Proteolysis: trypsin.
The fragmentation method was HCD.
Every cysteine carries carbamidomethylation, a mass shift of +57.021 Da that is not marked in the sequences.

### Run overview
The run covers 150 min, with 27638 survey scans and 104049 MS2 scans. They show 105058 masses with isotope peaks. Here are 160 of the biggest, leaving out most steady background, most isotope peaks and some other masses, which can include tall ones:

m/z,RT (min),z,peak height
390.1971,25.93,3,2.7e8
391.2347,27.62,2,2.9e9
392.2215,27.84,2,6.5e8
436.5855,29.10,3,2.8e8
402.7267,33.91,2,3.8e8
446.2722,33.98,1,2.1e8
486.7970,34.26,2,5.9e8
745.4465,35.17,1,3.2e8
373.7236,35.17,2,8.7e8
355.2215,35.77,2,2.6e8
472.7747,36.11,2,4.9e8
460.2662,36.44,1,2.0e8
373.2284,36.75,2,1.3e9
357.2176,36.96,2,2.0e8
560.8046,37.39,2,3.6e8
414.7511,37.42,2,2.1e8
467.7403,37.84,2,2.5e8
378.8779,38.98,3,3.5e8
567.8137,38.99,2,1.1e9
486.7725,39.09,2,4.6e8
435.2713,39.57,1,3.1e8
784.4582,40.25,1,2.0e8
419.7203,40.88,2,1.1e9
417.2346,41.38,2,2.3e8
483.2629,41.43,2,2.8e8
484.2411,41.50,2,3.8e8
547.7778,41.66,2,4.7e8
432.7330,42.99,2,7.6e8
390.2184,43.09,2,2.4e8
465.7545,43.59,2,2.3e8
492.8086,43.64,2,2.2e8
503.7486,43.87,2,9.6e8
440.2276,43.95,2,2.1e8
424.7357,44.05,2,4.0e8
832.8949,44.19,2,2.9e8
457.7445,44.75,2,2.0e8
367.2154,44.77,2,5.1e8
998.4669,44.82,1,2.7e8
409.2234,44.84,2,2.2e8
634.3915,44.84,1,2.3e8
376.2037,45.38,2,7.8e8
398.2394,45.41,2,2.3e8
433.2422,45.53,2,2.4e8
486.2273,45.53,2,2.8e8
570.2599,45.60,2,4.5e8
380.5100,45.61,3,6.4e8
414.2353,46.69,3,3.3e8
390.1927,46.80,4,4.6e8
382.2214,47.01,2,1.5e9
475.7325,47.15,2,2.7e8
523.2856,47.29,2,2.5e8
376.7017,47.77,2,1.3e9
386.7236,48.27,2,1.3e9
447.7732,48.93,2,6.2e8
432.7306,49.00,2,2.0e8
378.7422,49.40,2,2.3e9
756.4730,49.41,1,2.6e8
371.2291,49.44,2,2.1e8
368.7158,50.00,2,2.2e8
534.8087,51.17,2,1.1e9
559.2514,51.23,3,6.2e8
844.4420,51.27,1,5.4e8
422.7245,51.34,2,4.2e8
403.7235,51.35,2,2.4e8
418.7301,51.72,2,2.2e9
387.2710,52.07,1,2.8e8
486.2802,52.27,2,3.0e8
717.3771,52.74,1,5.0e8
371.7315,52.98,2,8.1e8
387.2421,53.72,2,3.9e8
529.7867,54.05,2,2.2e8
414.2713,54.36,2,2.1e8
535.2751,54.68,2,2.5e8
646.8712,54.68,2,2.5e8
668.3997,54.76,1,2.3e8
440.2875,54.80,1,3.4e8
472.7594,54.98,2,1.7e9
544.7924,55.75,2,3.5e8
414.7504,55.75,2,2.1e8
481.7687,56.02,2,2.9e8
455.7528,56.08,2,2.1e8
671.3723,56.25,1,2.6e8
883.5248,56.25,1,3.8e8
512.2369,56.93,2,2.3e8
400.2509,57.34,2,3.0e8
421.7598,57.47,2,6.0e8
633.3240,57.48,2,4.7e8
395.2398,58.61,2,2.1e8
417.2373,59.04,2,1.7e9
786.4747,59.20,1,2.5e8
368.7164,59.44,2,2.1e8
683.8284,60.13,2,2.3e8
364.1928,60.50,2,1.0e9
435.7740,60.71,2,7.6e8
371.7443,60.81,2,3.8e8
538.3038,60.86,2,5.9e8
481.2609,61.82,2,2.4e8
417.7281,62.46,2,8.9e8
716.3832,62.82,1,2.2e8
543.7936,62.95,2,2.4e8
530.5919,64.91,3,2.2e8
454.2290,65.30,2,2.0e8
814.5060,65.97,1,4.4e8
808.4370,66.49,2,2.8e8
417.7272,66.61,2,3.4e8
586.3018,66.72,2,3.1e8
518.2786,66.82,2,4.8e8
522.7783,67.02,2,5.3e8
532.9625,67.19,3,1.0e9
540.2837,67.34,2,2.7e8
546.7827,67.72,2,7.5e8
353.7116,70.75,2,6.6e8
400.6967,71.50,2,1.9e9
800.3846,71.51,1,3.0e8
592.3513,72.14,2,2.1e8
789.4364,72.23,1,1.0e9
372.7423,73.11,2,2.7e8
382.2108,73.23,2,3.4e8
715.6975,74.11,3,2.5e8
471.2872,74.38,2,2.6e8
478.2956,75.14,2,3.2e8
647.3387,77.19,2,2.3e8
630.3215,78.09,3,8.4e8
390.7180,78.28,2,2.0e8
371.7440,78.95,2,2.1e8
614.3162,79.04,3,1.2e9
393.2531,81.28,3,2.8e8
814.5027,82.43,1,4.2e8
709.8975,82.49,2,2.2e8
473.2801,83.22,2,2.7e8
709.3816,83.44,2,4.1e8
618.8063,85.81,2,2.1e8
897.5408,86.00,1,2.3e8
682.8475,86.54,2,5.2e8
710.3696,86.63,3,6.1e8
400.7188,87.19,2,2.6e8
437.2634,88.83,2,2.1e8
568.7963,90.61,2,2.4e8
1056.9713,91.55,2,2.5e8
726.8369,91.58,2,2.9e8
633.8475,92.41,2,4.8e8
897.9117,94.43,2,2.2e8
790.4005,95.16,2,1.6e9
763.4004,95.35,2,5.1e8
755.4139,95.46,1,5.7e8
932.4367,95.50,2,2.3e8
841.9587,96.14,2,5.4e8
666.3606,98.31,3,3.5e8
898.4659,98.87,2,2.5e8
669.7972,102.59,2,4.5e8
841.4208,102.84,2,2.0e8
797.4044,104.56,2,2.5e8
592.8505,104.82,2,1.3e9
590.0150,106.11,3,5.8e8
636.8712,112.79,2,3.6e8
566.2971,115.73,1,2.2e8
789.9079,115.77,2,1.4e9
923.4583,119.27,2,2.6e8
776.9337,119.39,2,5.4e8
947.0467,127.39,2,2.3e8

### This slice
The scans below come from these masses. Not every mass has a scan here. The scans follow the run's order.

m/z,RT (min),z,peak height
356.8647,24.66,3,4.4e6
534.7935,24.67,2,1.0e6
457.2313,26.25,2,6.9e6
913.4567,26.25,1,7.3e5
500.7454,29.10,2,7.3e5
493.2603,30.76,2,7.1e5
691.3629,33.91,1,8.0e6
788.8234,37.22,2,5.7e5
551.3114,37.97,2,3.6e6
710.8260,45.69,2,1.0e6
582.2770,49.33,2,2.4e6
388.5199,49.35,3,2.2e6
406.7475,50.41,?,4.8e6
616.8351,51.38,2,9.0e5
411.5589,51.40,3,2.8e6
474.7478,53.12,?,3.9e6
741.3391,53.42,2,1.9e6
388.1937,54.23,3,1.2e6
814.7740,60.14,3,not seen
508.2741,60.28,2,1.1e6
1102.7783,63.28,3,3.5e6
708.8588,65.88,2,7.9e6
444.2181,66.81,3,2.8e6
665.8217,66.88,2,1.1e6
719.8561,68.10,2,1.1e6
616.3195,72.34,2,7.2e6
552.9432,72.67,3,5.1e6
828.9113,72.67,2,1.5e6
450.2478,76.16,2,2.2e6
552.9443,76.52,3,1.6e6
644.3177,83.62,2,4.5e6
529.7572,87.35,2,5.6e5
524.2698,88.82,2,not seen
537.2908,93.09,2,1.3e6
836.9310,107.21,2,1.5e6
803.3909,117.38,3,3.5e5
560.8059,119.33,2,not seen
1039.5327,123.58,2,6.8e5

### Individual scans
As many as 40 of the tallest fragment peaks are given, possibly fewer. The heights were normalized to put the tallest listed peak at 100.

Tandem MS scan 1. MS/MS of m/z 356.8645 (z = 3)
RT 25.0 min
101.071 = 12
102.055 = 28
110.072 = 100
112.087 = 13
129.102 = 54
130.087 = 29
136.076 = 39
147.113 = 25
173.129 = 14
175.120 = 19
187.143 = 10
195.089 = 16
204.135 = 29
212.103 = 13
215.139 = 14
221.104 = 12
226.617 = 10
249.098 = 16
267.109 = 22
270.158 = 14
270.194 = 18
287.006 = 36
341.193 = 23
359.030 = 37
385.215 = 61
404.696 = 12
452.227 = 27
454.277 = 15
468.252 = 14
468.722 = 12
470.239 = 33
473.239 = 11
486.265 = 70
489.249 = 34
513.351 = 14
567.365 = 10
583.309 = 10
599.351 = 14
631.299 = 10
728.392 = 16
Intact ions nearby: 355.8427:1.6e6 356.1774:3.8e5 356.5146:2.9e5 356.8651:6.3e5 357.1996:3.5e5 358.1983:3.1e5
First choice: RLDTLEHGK, firm
Annotated peaks:
  102.055 E immonium
  110.072 H immonium
  112.087 R-NH3 immonium
  129.102 y1-H2O
  130.087 y1-NH3
  147.113 y1
  187.143 internal-TL-CO
  195.089 internal-HG
  204.135 y2
  215.139 internal-TL
  226.617 y4-H2O 2+
  249.098 internal-EH-H2O
  267.109 internal-EH
  270.194 b2
  341.193 y3
  385.215 b3
  452.227 y4-H2O
  468.252 b4-H2O
  470.239 y4
  486.265 b4
  583.309 y5
  599.351 b5
  728.392 b6

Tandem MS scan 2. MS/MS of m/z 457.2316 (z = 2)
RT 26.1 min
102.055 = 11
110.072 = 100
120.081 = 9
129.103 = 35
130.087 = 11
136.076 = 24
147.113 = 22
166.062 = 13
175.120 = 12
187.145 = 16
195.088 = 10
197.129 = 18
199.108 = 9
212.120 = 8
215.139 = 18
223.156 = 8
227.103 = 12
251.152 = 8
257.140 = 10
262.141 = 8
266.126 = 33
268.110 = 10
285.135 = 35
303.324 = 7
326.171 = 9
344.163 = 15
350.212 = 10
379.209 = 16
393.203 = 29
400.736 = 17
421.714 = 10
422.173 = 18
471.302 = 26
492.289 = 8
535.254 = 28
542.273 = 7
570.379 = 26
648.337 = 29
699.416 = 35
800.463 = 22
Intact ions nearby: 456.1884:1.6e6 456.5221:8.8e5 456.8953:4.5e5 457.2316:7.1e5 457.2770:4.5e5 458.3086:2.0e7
First choice: AGHLLCDK, firm
Annotated peaks:
  110.072 H immonium
  129.103 y1-H2O
  130.087 y1-NH3
  147.113 y1
  195.088 internal-GH
  223.156 internal-HL-CO
  251.152 internal-HL
  262.141 y2
  266.126 b3
  379.209 b4
  393.203 y6 2+
  421.714 y7 2+
  422.173 y3
  492.289 b5
  535.254 y4
  648.337 y5

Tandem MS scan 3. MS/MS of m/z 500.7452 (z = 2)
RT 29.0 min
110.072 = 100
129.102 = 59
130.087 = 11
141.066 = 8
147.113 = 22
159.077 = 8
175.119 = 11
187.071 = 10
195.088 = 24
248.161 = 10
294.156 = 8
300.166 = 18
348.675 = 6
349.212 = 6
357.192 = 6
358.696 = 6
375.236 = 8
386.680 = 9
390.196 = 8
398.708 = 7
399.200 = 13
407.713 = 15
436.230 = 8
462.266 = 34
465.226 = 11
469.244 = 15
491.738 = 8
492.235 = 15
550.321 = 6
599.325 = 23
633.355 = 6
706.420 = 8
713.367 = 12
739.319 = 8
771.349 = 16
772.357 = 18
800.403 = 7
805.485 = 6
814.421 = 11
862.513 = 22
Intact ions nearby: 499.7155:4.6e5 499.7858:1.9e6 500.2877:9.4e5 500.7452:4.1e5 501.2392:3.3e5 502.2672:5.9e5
First choice: ADTNHSLSR, firm
Annotated peaks:
  110.072 H immonium
  159.077 a2
  175.119 y1
  187.071 b2
  300.166 y5 2+
  348.675 y6-NH3 2+
  357.192 y6 2+
  375.236 y3
  398.708 y7-H2O 2+
  399.200 y7-NH3 2+
  407.713 y7 2+
  462.266 y4
  465.226 y8 2+
  491.738 parent-H2O 2+
  492.235 parent-NH3 2+
  599.325 y5
  713.367 y6
  814.421 y7

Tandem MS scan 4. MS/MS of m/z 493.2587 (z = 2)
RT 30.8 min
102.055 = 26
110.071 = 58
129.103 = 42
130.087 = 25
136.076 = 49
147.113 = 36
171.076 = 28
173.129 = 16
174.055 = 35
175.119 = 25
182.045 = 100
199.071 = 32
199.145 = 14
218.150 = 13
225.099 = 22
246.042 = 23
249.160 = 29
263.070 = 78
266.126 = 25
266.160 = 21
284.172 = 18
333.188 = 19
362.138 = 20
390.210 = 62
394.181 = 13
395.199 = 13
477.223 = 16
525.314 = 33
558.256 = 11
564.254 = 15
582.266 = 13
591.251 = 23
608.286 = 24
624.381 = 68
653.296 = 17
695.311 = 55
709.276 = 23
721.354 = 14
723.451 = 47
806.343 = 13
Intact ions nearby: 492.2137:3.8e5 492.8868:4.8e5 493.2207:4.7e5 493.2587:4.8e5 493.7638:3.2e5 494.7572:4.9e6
First choice: DM[+15.9949]VVLQHK, firm
Annotated peaks:
  110.071 H immonium
  129.103 y1-H2O
  130.087 y1-NH3
  147.113 y1
  199.071 b2-CH4SO
  263.070 b2
  266.160 y2-H2O
  284.172 y2
  362.138 b3
  525.314 y4
  624.381 y5
  723.451 y6

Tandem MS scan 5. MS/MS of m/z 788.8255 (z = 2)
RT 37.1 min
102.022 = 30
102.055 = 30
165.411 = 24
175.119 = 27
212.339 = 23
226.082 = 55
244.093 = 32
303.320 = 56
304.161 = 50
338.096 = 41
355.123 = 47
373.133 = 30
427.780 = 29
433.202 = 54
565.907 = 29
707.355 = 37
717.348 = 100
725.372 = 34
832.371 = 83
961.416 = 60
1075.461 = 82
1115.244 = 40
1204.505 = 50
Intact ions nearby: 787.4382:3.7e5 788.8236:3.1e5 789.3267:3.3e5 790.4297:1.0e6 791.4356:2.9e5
First choice: ENEENEDGNIEER, firm
Annotated peaks:
  102.055 a1
  175.119 y1
  226.082 b2-H2O
  244.093 b2
  304.161 y2
  355.123 b3-H2O
  373.133 b3
  433.202 y3
  717.348 y6
  832.371 y7
  961.416 y8
  1075.461 y9
  1204.505 y10

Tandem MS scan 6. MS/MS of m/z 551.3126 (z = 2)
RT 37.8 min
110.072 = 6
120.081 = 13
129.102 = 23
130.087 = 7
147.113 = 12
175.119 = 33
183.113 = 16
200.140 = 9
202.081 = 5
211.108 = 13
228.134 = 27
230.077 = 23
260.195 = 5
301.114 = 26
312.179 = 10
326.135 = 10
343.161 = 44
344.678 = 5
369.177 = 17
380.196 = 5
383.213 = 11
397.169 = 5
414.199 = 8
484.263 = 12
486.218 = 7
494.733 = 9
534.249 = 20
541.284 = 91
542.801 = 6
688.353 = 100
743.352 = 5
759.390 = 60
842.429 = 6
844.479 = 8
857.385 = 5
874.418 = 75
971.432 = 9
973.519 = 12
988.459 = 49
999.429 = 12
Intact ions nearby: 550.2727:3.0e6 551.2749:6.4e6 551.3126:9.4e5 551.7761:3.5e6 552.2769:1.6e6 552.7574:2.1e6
First choice: KEEVQEVIK, good
Annotated peaks:
  129.102 y1-H2O
  130.087 y1-NH3
  147.113 y1
  260.195 y2
  369.177 b3-H2O
  542.801 parent-NH3 2+
  743.352 b6
  842.429 b7
  844.479 y7
  973.519 y8

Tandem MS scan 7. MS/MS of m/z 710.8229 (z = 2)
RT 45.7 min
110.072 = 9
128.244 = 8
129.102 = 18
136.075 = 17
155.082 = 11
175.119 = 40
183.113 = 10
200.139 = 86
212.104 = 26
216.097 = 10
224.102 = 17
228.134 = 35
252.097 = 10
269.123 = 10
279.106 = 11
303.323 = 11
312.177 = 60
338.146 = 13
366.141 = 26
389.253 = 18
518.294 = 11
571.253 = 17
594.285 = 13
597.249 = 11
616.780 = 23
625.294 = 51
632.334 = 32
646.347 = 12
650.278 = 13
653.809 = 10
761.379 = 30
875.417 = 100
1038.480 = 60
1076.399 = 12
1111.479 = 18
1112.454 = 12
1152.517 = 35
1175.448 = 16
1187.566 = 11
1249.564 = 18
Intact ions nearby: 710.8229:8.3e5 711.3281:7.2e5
First choice: NGPNYNENETIR, firm
Annotated peaks:
  136.075 Y immonium
  155.082 internal-GP
  175.119 y1
  212.104 internal-PN
  252.097 b3-NH3
  269.123 b3
  366.141 b4-NH3
  389.253 y3
  518.294 y4
  616.780 y10-NH3 2+
  625.294 y10 2+
  632.334 y5
  653.809 y11 2+
  761.379 y6
  875.417 y7
  1038.480 y8
  1152.517 y9
  1249.564 y10

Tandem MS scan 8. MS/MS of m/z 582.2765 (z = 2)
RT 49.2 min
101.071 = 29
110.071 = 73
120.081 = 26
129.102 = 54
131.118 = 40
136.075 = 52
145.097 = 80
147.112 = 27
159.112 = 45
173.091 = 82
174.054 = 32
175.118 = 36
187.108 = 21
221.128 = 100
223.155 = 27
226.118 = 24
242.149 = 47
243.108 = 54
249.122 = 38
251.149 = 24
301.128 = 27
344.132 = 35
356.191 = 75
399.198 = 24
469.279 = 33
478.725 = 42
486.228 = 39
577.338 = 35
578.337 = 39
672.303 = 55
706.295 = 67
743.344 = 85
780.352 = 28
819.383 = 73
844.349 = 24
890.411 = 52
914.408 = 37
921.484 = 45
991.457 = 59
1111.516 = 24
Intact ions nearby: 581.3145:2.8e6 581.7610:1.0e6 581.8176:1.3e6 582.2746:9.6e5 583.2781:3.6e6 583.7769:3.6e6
First choice: TATFAWSHDK, firm
Annotated peaks:
  110.071 H immonium
  120.081 F immonium
  129.102 y1-H2O
  145.097 a2
  147.112 y1
  173.091 b2
  399.198 y3
  486.228 y4
  672.303 y5
  743.344 y6
  890.411 y7
  991.457 y8

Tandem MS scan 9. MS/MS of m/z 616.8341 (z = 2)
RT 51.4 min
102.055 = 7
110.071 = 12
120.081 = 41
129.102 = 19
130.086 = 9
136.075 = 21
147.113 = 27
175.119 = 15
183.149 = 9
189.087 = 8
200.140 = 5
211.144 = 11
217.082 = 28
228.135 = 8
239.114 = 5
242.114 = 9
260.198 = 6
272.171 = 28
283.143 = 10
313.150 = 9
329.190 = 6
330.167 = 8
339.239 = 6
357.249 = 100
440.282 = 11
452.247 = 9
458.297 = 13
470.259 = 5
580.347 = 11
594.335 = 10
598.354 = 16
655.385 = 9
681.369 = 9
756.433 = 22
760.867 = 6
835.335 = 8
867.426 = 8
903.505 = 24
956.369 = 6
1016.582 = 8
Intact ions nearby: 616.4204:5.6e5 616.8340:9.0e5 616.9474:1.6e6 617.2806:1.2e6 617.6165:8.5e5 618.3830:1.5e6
First choice: SELFTARPPSK, firm
Annotated peaks:
  102.055 E immonium
  120.081 F immonium
  129.102 y1-H2O
  130.086 y1-NH3
  147.113 y1
  189.087 a2
  217.082 b2
  329.190 internal-TAR
  330.167 b3
  655.385 y6
  756.433 y7
  903.505 y8
  1016.582 y9

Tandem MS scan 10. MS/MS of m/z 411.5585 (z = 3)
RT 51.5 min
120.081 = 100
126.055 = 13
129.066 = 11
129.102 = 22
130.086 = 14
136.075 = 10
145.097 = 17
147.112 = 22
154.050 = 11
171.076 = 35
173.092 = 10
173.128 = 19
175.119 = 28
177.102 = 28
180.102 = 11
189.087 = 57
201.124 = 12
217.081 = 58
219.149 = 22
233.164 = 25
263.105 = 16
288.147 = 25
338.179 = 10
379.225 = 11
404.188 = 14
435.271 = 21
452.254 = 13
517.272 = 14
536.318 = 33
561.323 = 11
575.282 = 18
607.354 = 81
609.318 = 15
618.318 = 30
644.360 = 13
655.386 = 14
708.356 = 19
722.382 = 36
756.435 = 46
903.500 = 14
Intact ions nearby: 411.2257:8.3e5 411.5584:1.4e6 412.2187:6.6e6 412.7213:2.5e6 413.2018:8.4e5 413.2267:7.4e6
Same neutral mass as scan 9, in a different charge state and at about the same time. Recurring here: that scan's b2, y1, y6, y7 and y8.
First choice: SELFTARPPSK, firm
Annotated peaks:
  120.081 F immonium
  129.102 y1-H2O
  130.086 y1-NH3
  147.112 y1
  189.087 a2
  217.081 b2
  452.254 y8 2+
  655.386 y6
  756.435 y7
  903.500 y8
Probably co-isolated: TDATFIR/2 at m/z 412.22, with y1 175.119, y3 435.271, y4 536.318, y5 607.354, y6 722.382

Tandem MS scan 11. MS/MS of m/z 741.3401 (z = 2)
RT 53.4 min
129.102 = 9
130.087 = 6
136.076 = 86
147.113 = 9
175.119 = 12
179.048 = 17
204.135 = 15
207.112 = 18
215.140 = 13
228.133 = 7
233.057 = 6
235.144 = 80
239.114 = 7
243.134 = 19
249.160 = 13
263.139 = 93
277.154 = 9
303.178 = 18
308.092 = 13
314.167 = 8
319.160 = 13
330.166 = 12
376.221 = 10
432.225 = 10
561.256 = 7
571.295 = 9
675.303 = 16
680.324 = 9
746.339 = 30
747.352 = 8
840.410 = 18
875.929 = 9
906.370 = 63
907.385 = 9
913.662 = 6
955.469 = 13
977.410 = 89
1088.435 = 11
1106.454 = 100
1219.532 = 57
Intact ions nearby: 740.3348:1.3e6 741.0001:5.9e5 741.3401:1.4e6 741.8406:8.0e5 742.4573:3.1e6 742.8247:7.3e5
First choice: VYIEACANEEQR, firm
Annotated peaks:
  136.076 Y immonium
  175.119 y1
  215.140 internal-IE-CO
  235.144 a2
  243.134 internal-IE
  249.160 internal-YI-CO
  263.139 b2
  277.154 internal-YI
  303.178 y2
  376.221 b3
  432.225 y3
  561.256 y4
  675.303 y5
  746.339 y6
  906.370 y7
  977.410 y8
  1088.435 y9-H2O
  1106.454 y9
  1219.532 y10

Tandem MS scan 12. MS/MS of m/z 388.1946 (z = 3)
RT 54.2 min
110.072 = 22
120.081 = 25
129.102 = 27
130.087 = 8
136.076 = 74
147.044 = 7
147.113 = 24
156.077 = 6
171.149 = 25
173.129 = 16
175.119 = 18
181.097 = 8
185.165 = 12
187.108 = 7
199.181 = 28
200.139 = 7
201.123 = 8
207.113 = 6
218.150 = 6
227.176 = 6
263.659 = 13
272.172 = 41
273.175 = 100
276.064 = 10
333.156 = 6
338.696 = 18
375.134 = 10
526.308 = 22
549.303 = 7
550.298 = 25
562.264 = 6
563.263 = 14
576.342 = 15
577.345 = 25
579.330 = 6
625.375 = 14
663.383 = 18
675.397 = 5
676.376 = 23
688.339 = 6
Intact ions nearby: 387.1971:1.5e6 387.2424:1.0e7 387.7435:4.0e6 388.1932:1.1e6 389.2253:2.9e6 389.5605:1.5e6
First choice: YCDVVHLTR, good
Annotated peaks:
  110.072 H immonium
  136.076 Y immonium
  175.119 y1
  263.659 y4 2+
  375.134 internal-CDV
  526.308 y4
  625.375 y5

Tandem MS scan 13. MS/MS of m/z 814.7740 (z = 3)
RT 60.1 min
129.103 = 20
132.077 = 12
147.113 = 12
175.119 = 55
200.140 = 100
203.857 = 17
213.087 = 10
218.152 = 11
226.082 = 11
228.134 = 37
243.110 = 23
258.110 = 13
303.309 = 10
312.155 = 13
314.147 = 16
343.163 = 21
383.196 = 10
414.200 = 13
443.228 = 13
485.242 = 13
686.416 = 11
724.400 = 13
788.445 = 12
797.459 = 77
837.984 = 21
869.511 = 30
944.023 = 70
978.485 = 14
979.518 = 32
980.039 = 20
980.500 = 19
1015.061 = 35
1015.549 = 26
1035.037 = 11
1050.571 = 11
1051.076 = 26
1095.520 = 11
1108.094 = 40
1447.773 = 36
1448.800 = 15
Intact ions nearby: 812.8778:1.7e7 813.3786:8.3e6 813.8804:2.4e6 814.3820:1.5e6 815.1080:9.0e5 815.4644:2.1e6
First choice: NIDAAAPDVKPHDTKPIGEAAAIK, good
Annotated peaks:
  129.103 y1-H2O
  147.113 y1
  200.140 a2
  213.087 internal-PD
  228.134 b2
  258.110 internal-DAA
  312.155 internal-PDV
  343.163 b3
  383.196 internal-APDV
  414.200 b4
  485.242 b5
  724.400 y14 2+
  788.445 y15 2+
  837.984 y16 2+
  869.511 y9
  944.023 y18 2+
  978.485 b10-NH3
  1015.061 y20 2+
  1050.571 y21 2+
  1051.076 y21 2+ isotope
  1108.094 y22 2+

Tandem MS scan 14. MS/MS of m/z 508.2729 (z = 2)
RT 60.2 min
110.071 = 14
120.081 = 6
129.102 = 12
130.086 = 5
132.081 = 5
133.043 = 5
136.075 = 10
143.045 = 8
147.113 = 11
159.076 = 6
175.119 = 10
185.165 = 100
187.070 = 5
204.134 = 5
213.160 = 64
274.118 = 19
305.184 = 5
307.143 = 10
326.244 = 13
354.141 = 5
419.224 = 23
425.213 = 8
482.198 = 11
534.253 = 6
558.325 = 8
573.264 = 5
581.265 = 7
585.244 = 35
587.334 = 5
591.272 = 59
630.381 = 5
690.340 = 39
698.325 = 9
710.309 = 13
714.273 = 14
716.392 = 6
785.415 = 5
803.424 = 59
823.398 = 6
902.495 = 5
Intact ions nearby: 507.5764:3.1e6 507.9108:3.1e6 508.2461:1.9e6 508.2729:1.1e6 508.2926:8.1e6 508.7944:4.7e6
First choice: DALGTPLSNK, fair
Annotated peaks:
  129.102 y1-H2O
  130.086 y1-NH3
  147.113 y1
  159.076 a2
  187.070 b2
  558.325 y5
  716.392 y7

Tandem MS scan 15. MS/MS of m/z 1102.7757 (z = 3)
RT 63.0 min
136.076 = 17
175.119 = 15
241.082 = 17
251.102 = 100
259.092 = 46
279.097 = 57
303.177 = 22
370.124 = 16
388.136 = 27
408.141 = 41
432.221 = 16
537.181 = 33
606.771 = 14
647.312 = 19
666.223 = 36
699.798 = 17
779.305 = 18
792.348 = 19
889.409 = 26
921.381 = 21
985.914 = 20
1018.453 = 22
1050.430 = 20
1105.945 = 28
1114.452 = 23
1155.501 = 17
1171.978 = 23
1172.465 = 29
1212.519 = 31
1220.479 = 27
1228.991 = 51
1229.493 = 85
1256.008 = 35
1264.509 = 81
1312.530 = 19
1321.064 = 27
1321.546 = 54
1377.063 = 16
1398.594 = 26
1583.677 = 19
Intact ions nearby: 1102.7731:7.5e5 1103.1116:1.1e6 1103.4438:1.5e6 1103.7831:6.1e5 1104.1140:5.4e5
First choice: DYEEELANDQEEEEGQGEGHENQSQEQR, firm
Annotated peaks:
  136.076 Y immonium
  175.119 y1
  241.082 internal-EE-H2O
  251.102 a2
  259.092 internal-EE
  279.097 b2
  303.177 y2
  370.124 internal-EEE-H2O
  388.136 internal-EEE
  408.141 b3
  432.221 y3
  537.181 b4
  606.771 y10 2+
  647.312 y5
  666.223 b5
  699.798 y12 2+
  779.305 b6
  792.348 y14 2+
  889.409 y7
  921.381 y16 2+
  985.914 y17 2+
  1018.453 y8
  1050.430 y18 2+
  1105.945 y19-NH3 2+
  1114.452 y19 2+
  1155.501 y9
  1171.978 y20 2+
  1212.519 y10
  1220.479 y21-NH3 2+
  1228.991 y21 2+
  1229.493 y21 2+ isotope
  1256.008 y22-NH3 2+
  1264.509 y22 2+
  1312.530 y23-NH3 2+
  1321.064 y23 2+
  1377.063 y24-NH3 2+
  1398.594 y12
  1583.677 y14

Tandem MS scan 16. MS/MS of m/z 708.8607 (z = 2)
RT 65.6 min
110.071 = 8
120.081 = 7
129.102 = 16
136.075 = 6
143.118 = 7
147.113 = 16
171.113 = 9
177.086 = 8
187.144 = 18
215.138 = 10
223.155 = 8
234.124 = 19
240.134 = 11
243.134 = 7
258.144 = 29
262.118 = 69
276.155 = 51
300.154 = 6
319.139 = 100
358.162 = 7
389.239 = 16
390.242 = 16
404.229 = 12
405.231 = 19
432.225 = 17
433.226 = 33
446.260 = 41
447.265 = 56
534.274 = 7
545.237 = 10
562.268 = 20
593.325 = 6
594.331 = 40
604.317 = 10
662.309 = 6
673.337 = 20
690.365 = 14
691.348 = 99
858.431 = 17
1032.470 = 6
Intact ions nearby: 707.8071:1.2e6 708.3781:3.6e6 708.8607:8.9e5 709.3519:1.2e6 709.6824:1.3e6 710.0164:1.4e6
First choice: VALNNNSPDIMTK, tentative
Annotated peaks:
  129.102 y1-H2O
  143.118 a2
  147.113 y1
  171.113 b2

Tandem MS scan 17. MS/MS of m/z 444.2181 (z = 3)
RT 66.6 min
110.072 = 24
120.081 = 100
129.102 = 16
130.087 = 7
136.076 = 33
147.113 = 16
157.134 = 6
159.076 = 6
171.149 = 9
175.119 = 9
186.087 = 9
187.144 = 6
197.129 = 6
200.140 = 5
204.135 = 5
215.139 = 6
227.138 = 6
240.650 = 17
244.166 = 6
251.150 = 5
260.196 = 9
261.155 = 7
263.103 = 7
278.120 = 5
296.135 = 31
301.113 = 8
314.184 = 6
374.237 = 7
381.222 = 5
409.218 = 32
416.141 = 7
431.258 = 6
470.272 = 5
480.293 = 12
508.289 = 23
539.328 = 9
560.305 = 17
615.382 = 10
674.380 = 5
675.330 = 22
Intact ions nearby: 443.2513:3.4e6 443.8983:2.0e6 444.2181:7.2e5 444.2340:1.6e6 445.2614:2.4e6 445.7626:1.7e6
First choice: YNWICNPVHK, tentative
Annotated peaks:
  110.072 H immonium
  129.102 y1-H2O
  130.087 y1-NH3
  136.076 Y immonium
  147.113 y1
  240.650 y4 2+
  480.293 y4

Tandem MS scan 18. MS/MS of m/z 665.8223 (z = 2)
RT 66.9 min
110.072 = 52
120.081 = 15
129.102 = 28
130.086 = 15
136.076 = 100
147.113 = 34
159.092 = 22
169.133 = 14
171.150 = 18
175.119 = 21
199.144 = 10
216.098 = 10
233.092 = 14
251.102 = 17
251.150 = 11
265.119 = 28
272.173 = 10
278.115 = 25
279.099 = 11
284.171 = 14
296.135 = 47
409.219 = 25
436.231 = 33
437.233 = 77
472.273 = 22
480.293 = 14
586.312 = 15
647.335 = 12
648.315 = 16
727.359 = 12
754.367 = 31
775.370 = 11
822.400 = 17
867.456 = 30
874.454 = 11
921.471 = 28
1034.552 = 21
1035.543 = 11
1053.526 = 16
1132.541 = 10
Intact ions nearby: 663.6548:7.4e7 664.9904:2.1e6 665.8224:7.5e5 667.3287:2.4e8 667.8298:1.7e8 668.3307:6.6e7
First choice: YNWICNPVHK, firm
Annotated peaks:
  110.072 H immonium
  129.102 y1-H2O
  130.086 y1-NH3
  136.076 Y immonium
  147.113 y1
  159.092 W immonium
  278.115 b2
  284.171 y2
  480.293 y4
  754.367 y6
  867.456 y7
  1053.526 y8

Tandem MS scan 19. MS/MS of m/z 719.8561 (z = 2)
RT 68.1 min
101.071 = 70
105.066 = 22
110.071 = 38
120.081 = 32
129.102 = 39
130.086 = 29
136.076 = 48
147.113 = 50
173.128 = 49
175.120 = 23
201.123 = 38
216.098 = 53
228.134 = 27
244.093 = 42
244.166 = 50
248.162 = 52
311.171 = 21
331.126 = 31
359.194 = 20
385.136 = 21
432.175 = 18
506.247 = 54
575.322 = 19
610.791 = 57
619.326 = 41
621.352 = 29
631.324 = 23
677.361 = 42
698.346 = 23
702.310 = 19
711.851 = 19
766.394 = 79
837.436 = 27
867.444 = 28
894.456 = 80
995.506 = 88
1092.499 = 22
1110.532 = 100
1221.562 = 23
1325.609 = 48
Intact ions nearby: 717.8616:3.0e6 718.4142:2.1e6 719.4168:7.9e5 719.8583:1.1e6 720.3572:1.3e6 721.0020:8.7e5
First choice: ISQDTGAFIEETK, firm
Annotated peaks:
  101.071 Q immonium
  120.081 F immonium
  129.102 y1-H2O
  130.086 y1-NH3
  147.113 y1
  173.128 a2
  201.123 b2
  216.098 internal-SQ
  244.093 internal-QD
  248.162 y2
  311.171 b3-H2O
  331.126 internal-SQD
  359.194 y3-H2O
  432.175 internal-SQDT
  506.247 y4
  610.791 y11-H2O 2+
  619.326 y5
  766.394 y6
  837.436 y7
  894.456 y8
  995.506 y9
  1110.532 y10
  1221.562 y11-NH3

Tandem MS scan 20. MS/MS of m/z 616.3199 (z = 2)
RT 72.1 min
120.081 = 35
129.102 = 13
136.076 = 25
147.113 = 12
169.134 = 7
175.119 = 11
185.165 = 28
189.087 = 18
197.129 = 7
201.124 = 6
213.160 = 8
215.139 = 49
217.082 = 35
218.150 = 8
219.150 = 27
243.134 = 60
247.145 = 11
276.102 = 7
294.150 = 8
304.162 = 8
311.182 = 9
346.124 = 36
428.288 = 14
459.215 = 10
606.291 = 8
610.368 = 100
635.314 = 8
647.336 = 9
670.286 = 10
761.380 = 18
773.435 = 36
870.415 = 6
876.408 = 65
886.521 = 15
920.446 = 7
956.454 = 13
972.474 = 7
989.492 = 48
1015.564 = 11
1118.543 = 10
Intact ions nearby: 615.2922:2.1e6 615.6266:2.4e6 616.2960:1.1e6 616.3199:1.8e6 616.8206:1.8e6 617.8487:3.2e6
First choice: SEELYPGRPLA, fair
Annotated peaks:
  136.076 Y immonium
  189.087 a2
  217.082 b2
  311.182 internal-PGR
  346.124 b3
  459.215 b4
  610.368 y6
  773.435 y7
  886.521 y8
  1015.564 y9

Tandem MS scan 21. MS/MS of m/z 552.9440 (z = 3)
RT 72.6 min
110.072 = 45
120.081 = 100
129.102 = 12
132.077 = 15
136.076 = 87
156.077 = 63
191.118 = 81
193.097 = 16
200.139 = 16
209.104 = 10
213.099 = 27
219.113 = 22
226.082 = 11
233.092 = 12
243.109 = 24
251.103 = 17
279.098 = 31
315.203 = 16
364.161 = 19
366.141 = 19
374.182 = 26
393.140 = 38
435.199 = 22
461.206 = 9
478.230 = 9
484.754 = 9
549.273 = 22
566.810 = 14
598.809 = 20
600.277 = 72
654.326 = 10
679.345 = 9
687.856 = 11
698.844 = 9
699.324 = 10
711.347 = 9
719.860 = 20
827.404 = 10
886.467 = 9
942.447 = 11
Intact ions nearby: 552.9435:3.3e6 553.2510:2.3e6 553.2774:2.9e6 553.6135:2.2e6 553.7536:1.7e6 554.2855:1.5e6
First choice: AFNQVEIRPEM[+15.9949]LGH, firm
Annotated peaks:
  110.072 H immonium
  120.081 F immonium
  156.077 y1
  191.118 a2
  213.099 y2
  219.113 b2
  243.109 internal-NQ
  484.754 y8 2+
  549.273 y9 2+
  566.810 y10-CH4SO 2+
  598.809 y10 2+
  654.326 y11-NH3 2+
  687.856 y12-CH4SO 2+
  711.347 y12-NH3 2+
  719.860 y12 2+

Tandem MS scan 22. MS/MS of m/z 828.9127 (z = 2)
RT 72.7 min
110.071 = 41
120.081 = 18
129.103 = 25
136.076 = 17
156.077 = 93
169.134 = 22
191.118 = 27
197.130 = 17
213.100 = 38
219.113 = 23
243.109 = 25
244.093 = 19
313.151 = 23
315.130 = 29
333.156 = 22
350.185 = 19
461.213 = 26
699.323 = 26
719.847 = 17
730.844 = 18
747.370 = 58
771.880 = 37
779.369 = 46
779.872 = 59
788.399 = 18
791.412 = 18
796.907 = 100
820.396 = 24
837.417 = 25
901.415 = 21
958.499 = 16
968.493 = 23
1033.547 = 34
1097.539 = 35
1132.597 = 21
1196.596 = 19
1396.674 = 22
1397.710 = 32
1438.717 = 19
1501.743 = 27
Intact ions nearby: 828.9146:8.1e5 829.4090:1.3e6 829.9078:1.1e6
Same neutral mass as scan 21, at another charge and at about the same time. Recurring here: scan 21's b2, y1, y2 and y12 2+.
First choice: AFNQVEIRPEM[+15.9949]LGH, firm
Annotated peaks:
  110.071 H immonium
  120.081 F immonium
  156.077 y1
  191.118 a2
  213.100 y2
  219.113 b2
  243.109 internal-NQ
  333.156 b3
  461.213 b4
  699.323 y6
  719.847 y12 2+
  791.412 y7-CH4SO
  796.907 parent-CH4SO 2+
  820.396 parent-NH3 2+
  837.417 y7-H2O
  958.499 b8
  968.493 y8
  1033.547 y9-CH4SO
  1097.539 y9
  1196.596 y10
  1438.717 y12
  1501.743 b13

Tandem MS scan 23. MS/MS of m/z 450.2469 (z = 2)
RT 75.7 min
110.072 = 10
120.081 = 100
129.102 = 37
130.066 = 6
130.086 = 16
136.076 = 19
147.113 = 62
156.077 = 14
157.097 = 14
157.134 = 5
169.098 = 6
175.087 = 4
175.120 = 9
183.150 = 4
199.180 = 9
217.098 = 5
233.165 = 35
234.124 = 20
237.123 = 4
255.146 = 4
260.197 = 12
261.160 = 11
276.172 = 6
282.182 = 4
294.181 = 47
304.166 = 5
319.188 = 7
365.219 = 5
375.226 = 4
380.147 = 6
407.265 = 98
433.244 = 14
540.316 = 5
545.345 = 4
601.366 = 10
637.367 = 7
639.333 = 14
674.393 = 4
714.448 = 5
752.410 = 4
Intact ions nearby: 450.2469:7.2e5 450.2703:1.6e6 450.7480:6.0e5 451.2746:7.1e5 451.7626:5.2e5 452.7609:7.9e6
First choice: FLYTDLK, good
Annotated peaks:
  120.081 F immonium
  129.102 y1-H2O
  130.086 y1-NH3
  136.076 Y immonium
  147.113 y1
  233.165 a2
  260.197 y2
  261.160 b2
  375.226 y3
  380.147 internal-YTD
  639.333 y5
  752.410 y6

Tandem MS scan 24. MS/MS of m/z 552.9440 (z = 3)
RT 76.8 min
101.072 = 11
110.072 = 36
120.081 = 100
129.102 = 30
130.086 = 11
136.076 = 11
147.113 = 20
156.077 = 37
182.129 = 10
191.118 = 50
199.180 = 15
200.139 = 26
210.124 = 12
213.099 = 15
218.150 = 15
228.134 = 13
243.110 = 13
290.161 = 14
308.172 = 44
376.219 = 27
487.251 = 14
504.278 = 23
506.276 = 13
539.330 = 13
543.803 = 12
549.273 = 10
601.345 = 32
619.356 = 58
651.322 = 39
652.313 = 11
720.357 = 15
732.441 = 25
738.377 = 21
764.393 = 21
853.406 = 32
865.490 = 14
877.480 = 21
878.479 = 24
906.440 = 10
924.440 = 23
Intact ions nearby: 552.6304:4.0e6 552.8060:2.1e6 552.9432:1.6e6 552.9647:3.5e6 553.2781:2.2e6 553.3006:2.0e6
Same precursor as scan 21, but 4 min later. The peaks in common include that scan's y1, y2 and y9 2+.
First choice: AFNQVEIRPEM[+15.9949]LGH, tentative
Annotated peaks:
  101.072 Q immonium
  110.072 H immonium
  120.081 F immonium
  156.077 y1
  191.118 a2
  213.099 y2
  308.172 y3-H2O
  549.273 y9 2+

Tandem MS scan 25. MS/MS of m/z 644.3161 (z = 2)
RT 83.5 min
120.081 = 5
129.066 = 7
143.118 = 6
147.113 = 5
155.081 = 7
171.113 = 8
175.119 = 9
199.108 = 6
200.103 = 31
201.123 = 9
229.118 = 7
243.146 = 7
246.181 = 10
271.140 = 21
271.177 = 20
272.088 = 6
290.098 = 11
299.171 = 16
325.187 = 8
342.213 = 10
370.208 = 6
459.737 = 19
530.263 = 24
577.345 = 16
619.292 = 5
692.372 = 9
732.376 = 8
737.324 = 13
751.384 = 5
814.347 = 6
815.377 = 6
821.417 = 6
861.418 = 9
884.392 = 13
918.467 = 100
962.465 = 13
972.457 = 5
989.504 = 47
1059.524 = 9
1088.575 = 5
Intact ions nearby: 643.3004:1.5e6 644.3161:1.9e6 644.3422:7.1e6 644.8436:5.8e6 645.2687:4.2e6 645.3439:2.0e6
First choice: LDPTEIEEDVK, firm
Annotated peaks:
  147.113 y1
  201.123 a2
  229.118 b2
  246.181 y2
  530.263 y9 2+
  619.292 y5
  732.376 y6
  861.418 y7
  962.465 y8
  1059.524 y9

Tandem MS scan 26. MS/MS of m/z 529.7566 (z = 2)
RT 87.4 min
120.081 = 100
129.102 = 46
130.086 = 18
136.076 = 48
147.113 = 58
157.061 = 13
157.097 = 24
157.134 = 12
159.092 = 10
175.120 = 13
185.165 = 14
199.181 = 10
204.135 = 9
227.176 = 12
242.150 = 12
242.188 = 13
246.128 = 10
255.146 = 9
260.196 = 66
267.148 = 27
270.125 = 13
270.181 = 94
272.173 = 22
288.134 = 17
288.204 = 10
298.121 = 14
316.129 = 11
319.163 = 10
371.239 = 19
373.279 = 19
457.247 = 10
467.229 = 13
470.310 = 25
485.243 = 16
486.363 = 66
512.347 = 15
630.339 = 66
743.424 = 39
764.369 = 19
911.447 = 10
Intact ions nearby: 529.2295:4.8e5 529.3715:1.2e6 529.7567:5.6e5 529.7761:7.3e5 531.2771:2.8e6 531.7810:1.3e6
First choice: FFNGPYWK, good
Annotated peaks:
  120.081 F immonium
  129.102 y1-H2O
  130.086 y1-NH3
  136.076 Y immonium
  147.113 y1
  159.092 W immonium
  267.148 a2
  764.369 y6
  911.447 y7

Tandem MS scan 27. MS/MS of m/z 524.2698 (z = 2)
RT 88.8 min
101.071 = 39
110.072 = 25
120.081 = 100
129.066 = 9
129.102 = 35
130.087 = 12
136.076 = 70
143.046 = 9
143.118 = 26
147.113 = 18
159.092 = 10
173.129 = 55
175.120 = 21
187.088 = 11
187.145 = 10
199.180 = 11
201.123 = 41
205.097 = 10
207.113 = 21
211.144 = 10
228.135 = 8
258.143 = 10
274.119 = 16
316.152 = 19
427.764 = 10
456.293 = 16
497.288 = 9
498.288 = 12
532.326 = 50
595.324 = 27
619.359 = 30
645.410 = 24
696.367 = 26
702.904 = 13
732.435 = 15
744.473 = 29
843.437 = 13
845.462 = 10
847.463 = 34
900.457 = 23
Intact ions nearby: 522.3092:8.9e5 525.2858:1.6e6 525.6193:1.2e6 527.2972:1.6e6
First choice: FGFTSSFVR, firm
Annotated peaks:
  120.081 F immonium
  175.120 y1
  187.088 b2-H2O
  205.097 b2
  595.324 y5
  696.367 y6
  843.437 y7
  900.457 y8

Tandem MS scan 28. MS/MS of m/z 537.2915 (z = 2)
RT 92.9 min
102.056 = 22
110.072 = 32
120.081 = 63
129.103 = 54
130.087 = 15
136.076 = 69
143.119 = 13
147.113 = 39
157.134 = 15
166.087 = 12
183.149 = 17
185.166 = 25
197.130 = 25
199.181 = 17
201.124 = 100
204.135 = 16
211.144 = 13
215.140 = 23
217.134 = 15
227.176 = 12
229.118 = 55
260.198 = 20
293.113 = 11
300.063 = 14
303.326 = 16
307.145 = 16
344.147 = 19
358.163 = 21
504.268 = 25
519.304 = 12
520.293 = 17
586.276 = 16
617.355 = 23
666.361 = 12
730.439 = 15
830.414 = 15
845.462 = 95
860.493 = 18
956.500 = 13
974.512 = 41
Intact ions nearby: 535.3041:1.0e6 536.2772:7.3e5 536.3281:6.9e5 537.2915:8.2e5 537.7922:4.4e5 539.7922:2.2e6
First choice: VEDLLDEIK, firm
Annotated peaks:
  102.056 E immonium
  129.103 y1-H2O
  130.087 y1-NH3
  147.113 y1
  199.181 internal-LL-CO
  201.124 a2
  227.176 internal-LL
  229.118 b2
  260.198 y2
  344.147 b3
  358.163 internal-EDL
  504.268 y4
  617.355 y5
  730.439 y6
  845.462 y7
  956.500 y8-H2O
  974.512 y8

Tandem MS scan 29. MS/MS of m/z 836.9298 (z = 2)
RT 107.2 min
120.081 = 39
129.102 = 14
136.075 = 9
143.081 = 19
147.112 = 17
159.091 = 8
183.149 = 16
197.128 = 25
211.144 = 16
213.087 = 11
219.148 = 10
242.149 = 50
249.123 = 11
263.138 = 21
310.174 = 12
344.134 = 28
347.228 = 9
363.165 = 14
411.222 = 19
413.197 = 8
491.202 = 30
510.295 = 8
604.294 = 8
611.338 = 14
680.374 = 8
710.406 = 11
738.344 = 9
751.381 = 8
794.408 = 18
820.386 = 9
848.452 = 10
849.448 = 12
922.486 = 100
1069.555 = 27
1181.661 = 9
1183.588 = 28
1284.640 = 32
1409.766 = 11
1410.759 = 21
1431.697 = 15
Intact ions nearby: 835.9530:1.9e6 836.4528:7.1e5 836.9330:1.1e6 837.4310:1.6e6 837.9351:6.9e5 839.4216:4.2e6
First choice: AAVFTNFPDVTVTYK, firm
Annotated peaks:
  120.081 F immonium
  129.102 y1-H2O
  136.075 Y immonium
  143.081 b2
  147.112 y1
  213.087 internal-PD
  242.149 b3
  249.123 internal-FT
  310.174 y2
  363.165 internal-FTN
  411.222 y3
  510.295 y4
  611.338 y5
  710.406 y6
  751.381 b7
  922.486 y8
  1069.555 y9
  1183.588 y10
  1284.640 y11
  1431.697 y12

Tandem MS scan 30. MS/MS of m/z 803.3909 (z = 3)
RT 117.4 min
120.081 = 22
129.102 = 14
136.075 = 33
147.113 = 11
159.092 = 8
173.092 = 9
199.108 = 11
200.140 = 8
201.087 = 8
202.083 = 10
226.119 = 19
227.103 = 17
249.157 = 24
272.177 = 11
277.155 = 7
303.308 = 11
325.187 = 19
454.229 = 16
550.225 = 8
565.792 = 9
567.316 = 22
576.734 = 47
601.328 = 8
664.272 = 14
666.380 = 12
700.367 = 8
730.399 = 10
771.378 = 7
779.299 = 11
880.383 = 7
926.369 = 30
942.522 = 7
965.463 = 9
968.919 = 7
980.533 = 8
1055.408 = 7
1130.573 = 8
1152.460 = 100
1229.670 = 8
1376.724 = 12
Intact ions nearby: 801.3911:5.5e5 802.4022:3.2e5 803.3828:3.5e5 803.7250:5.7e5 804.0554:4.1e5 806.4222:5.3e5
First choice: YLPQVEIVSNLPEFDNGGCEK, firm
Annotated peaks:
  120.081 F immonium
  129.102 y1-H2O
  136.075 Y immonium
  147.113 y1
  199.108 internal-PE-CO
  202.083 internal-SN
  226.119 internal-PQ
  227.103 internal-PE
  249.157 a2
  277.155 b2
  325.187 internal-PQV
  454.229 internal-PQVE
  550.225 y5
  567.316 internal-PQVEI
  576.734 y10 2+
  601.328 b5
  664.272 y6
  666.380 internal-PQVEIV
  779.299 y7
  926.369 y8
  942.522 b8
  1055.408 y9
  1152.460 y10

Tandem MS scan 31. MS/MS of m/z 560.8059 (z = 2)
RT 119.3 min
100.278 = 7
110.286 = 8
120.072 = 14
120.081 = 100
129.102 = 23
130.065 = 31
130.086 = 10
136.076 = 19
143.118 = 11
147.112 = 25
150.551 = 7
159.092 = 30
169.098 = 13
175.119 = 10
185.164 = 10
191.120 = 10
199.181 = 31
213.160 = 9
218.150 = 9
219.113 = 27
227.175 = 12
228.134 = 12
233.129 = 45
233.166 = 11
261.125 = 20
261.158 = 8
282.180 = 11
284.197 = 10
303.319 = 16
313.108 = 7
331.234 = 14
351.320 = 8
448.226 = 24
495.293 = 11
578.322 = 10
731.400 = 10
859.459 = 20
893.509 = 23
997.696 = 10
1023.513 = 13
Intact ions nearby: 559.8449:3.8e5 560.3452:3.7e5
First choice: none found

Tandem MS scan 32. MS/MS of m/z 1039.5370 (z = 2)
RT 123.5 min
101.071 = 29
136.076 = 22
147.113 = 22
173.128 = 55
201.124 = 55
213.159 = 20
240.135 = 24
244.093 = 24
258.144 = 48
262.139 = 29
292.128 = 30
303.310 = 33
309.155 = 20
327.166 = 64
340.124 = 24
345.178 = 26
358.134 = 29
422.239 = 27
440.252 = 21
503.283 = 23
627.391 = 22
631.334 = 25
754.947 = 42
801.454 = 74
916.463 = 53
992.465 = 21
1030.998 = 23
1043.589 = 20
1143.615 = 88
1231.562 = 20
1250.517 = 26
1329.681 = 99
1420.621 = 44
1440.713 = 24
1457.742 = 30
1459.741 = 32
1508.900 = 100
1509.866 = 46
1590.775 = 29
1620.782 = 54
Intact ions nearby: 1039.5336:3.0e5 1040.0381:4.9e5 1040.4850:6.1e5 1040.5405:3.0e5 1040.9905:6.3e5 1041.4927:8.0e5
First choice: SIGSIYQWNLDGLQQLDK, firm
Annotated peaks:
  101.071 Q immonium
  136.076 Y immonium
  147.113 y1
  173.128 a2
  201.124 b2
  240.135 b3-H2O
  258.144 b3
  262.139 y2
  292.128 internal-YQ
  327.166 b4-H2O
  345.178 b4
  440.252 b5-H2O
  503.283 y4
  631.334 y5
  801.454 y7
  916.463 y8
  1030.998 parent-NH3 2+
  1143.615 y10
  1329.681 y11
  1440.713 y12-NH3
  1457.742 y12
  1620.782 y13

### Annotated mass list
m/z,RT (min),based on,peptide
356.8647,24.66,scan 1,RLDTLEHGK
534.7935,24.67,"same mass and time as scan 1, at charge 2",RLDTLEHGK
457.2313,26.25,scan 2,AGHLLCDK
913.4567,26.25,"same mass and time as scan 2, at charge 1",AGHLLCDK
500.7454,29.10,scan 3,ADTNHSLSR
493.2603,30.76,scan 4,DM[+15.9949]VVLQHK
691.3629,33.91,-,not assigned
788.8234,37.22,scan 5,ENEENEDGNIEER
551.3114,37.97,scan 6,KEEVQEVIK
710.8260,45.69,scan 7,NGPNYNENETIR
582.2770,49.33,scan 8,TATFAWSHDK
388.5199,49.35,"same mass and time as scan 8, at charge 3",TATFAWSHDK
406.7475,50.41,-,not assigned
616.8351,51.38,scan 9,SELFTARPPSK
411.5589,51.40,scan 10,SELFTARPPSK
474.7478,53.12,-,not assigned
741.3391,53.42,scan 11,VYIEACANEEQR
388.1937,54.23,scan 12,YCDVVHLTR
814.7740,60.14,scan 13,NIDAAAPDVKPHDTKPIGEAAAIK
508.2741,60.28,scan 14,DALGTPLSNK (uncertain)
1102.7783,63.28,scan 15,DYEEELANDQEEEEGQGEGHENQSQEQR
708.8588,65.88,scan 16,VALNNNSPDIMTK (uncertain)
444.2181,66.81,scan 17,YNWICNPVHK (uncertain)
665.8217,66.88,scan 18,YNWICNPVHK
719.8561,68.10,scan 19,ISQDTGAFIEETK
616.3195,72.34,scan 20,SEELYPGRPLA (uncertain)
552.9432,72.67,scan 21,AFNQVEIRPEM[+15.9949]LGH
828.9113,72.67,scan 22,AFNQVEIRPEM[+15.9949]LGH
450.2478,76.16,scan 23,FLYTDLK
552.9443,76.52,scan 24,AFNQVEIRPEM[+15.9949]LGH (uncertain)
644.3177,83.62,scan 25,LDPTEIEEDVK
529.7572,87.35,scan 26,FFNGPYWK
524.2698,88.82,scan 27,FGFTSSFVR
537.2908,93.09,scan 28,VEDLLDEIK
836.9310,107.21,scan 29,AAVFTNFPDVTVTYK
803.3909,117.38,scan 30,YLPQVEIVSNLPEFDNGGCEK
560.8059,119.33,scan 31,not assigned
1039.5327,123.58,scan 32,SIGSIYQWNLDGLQQLDK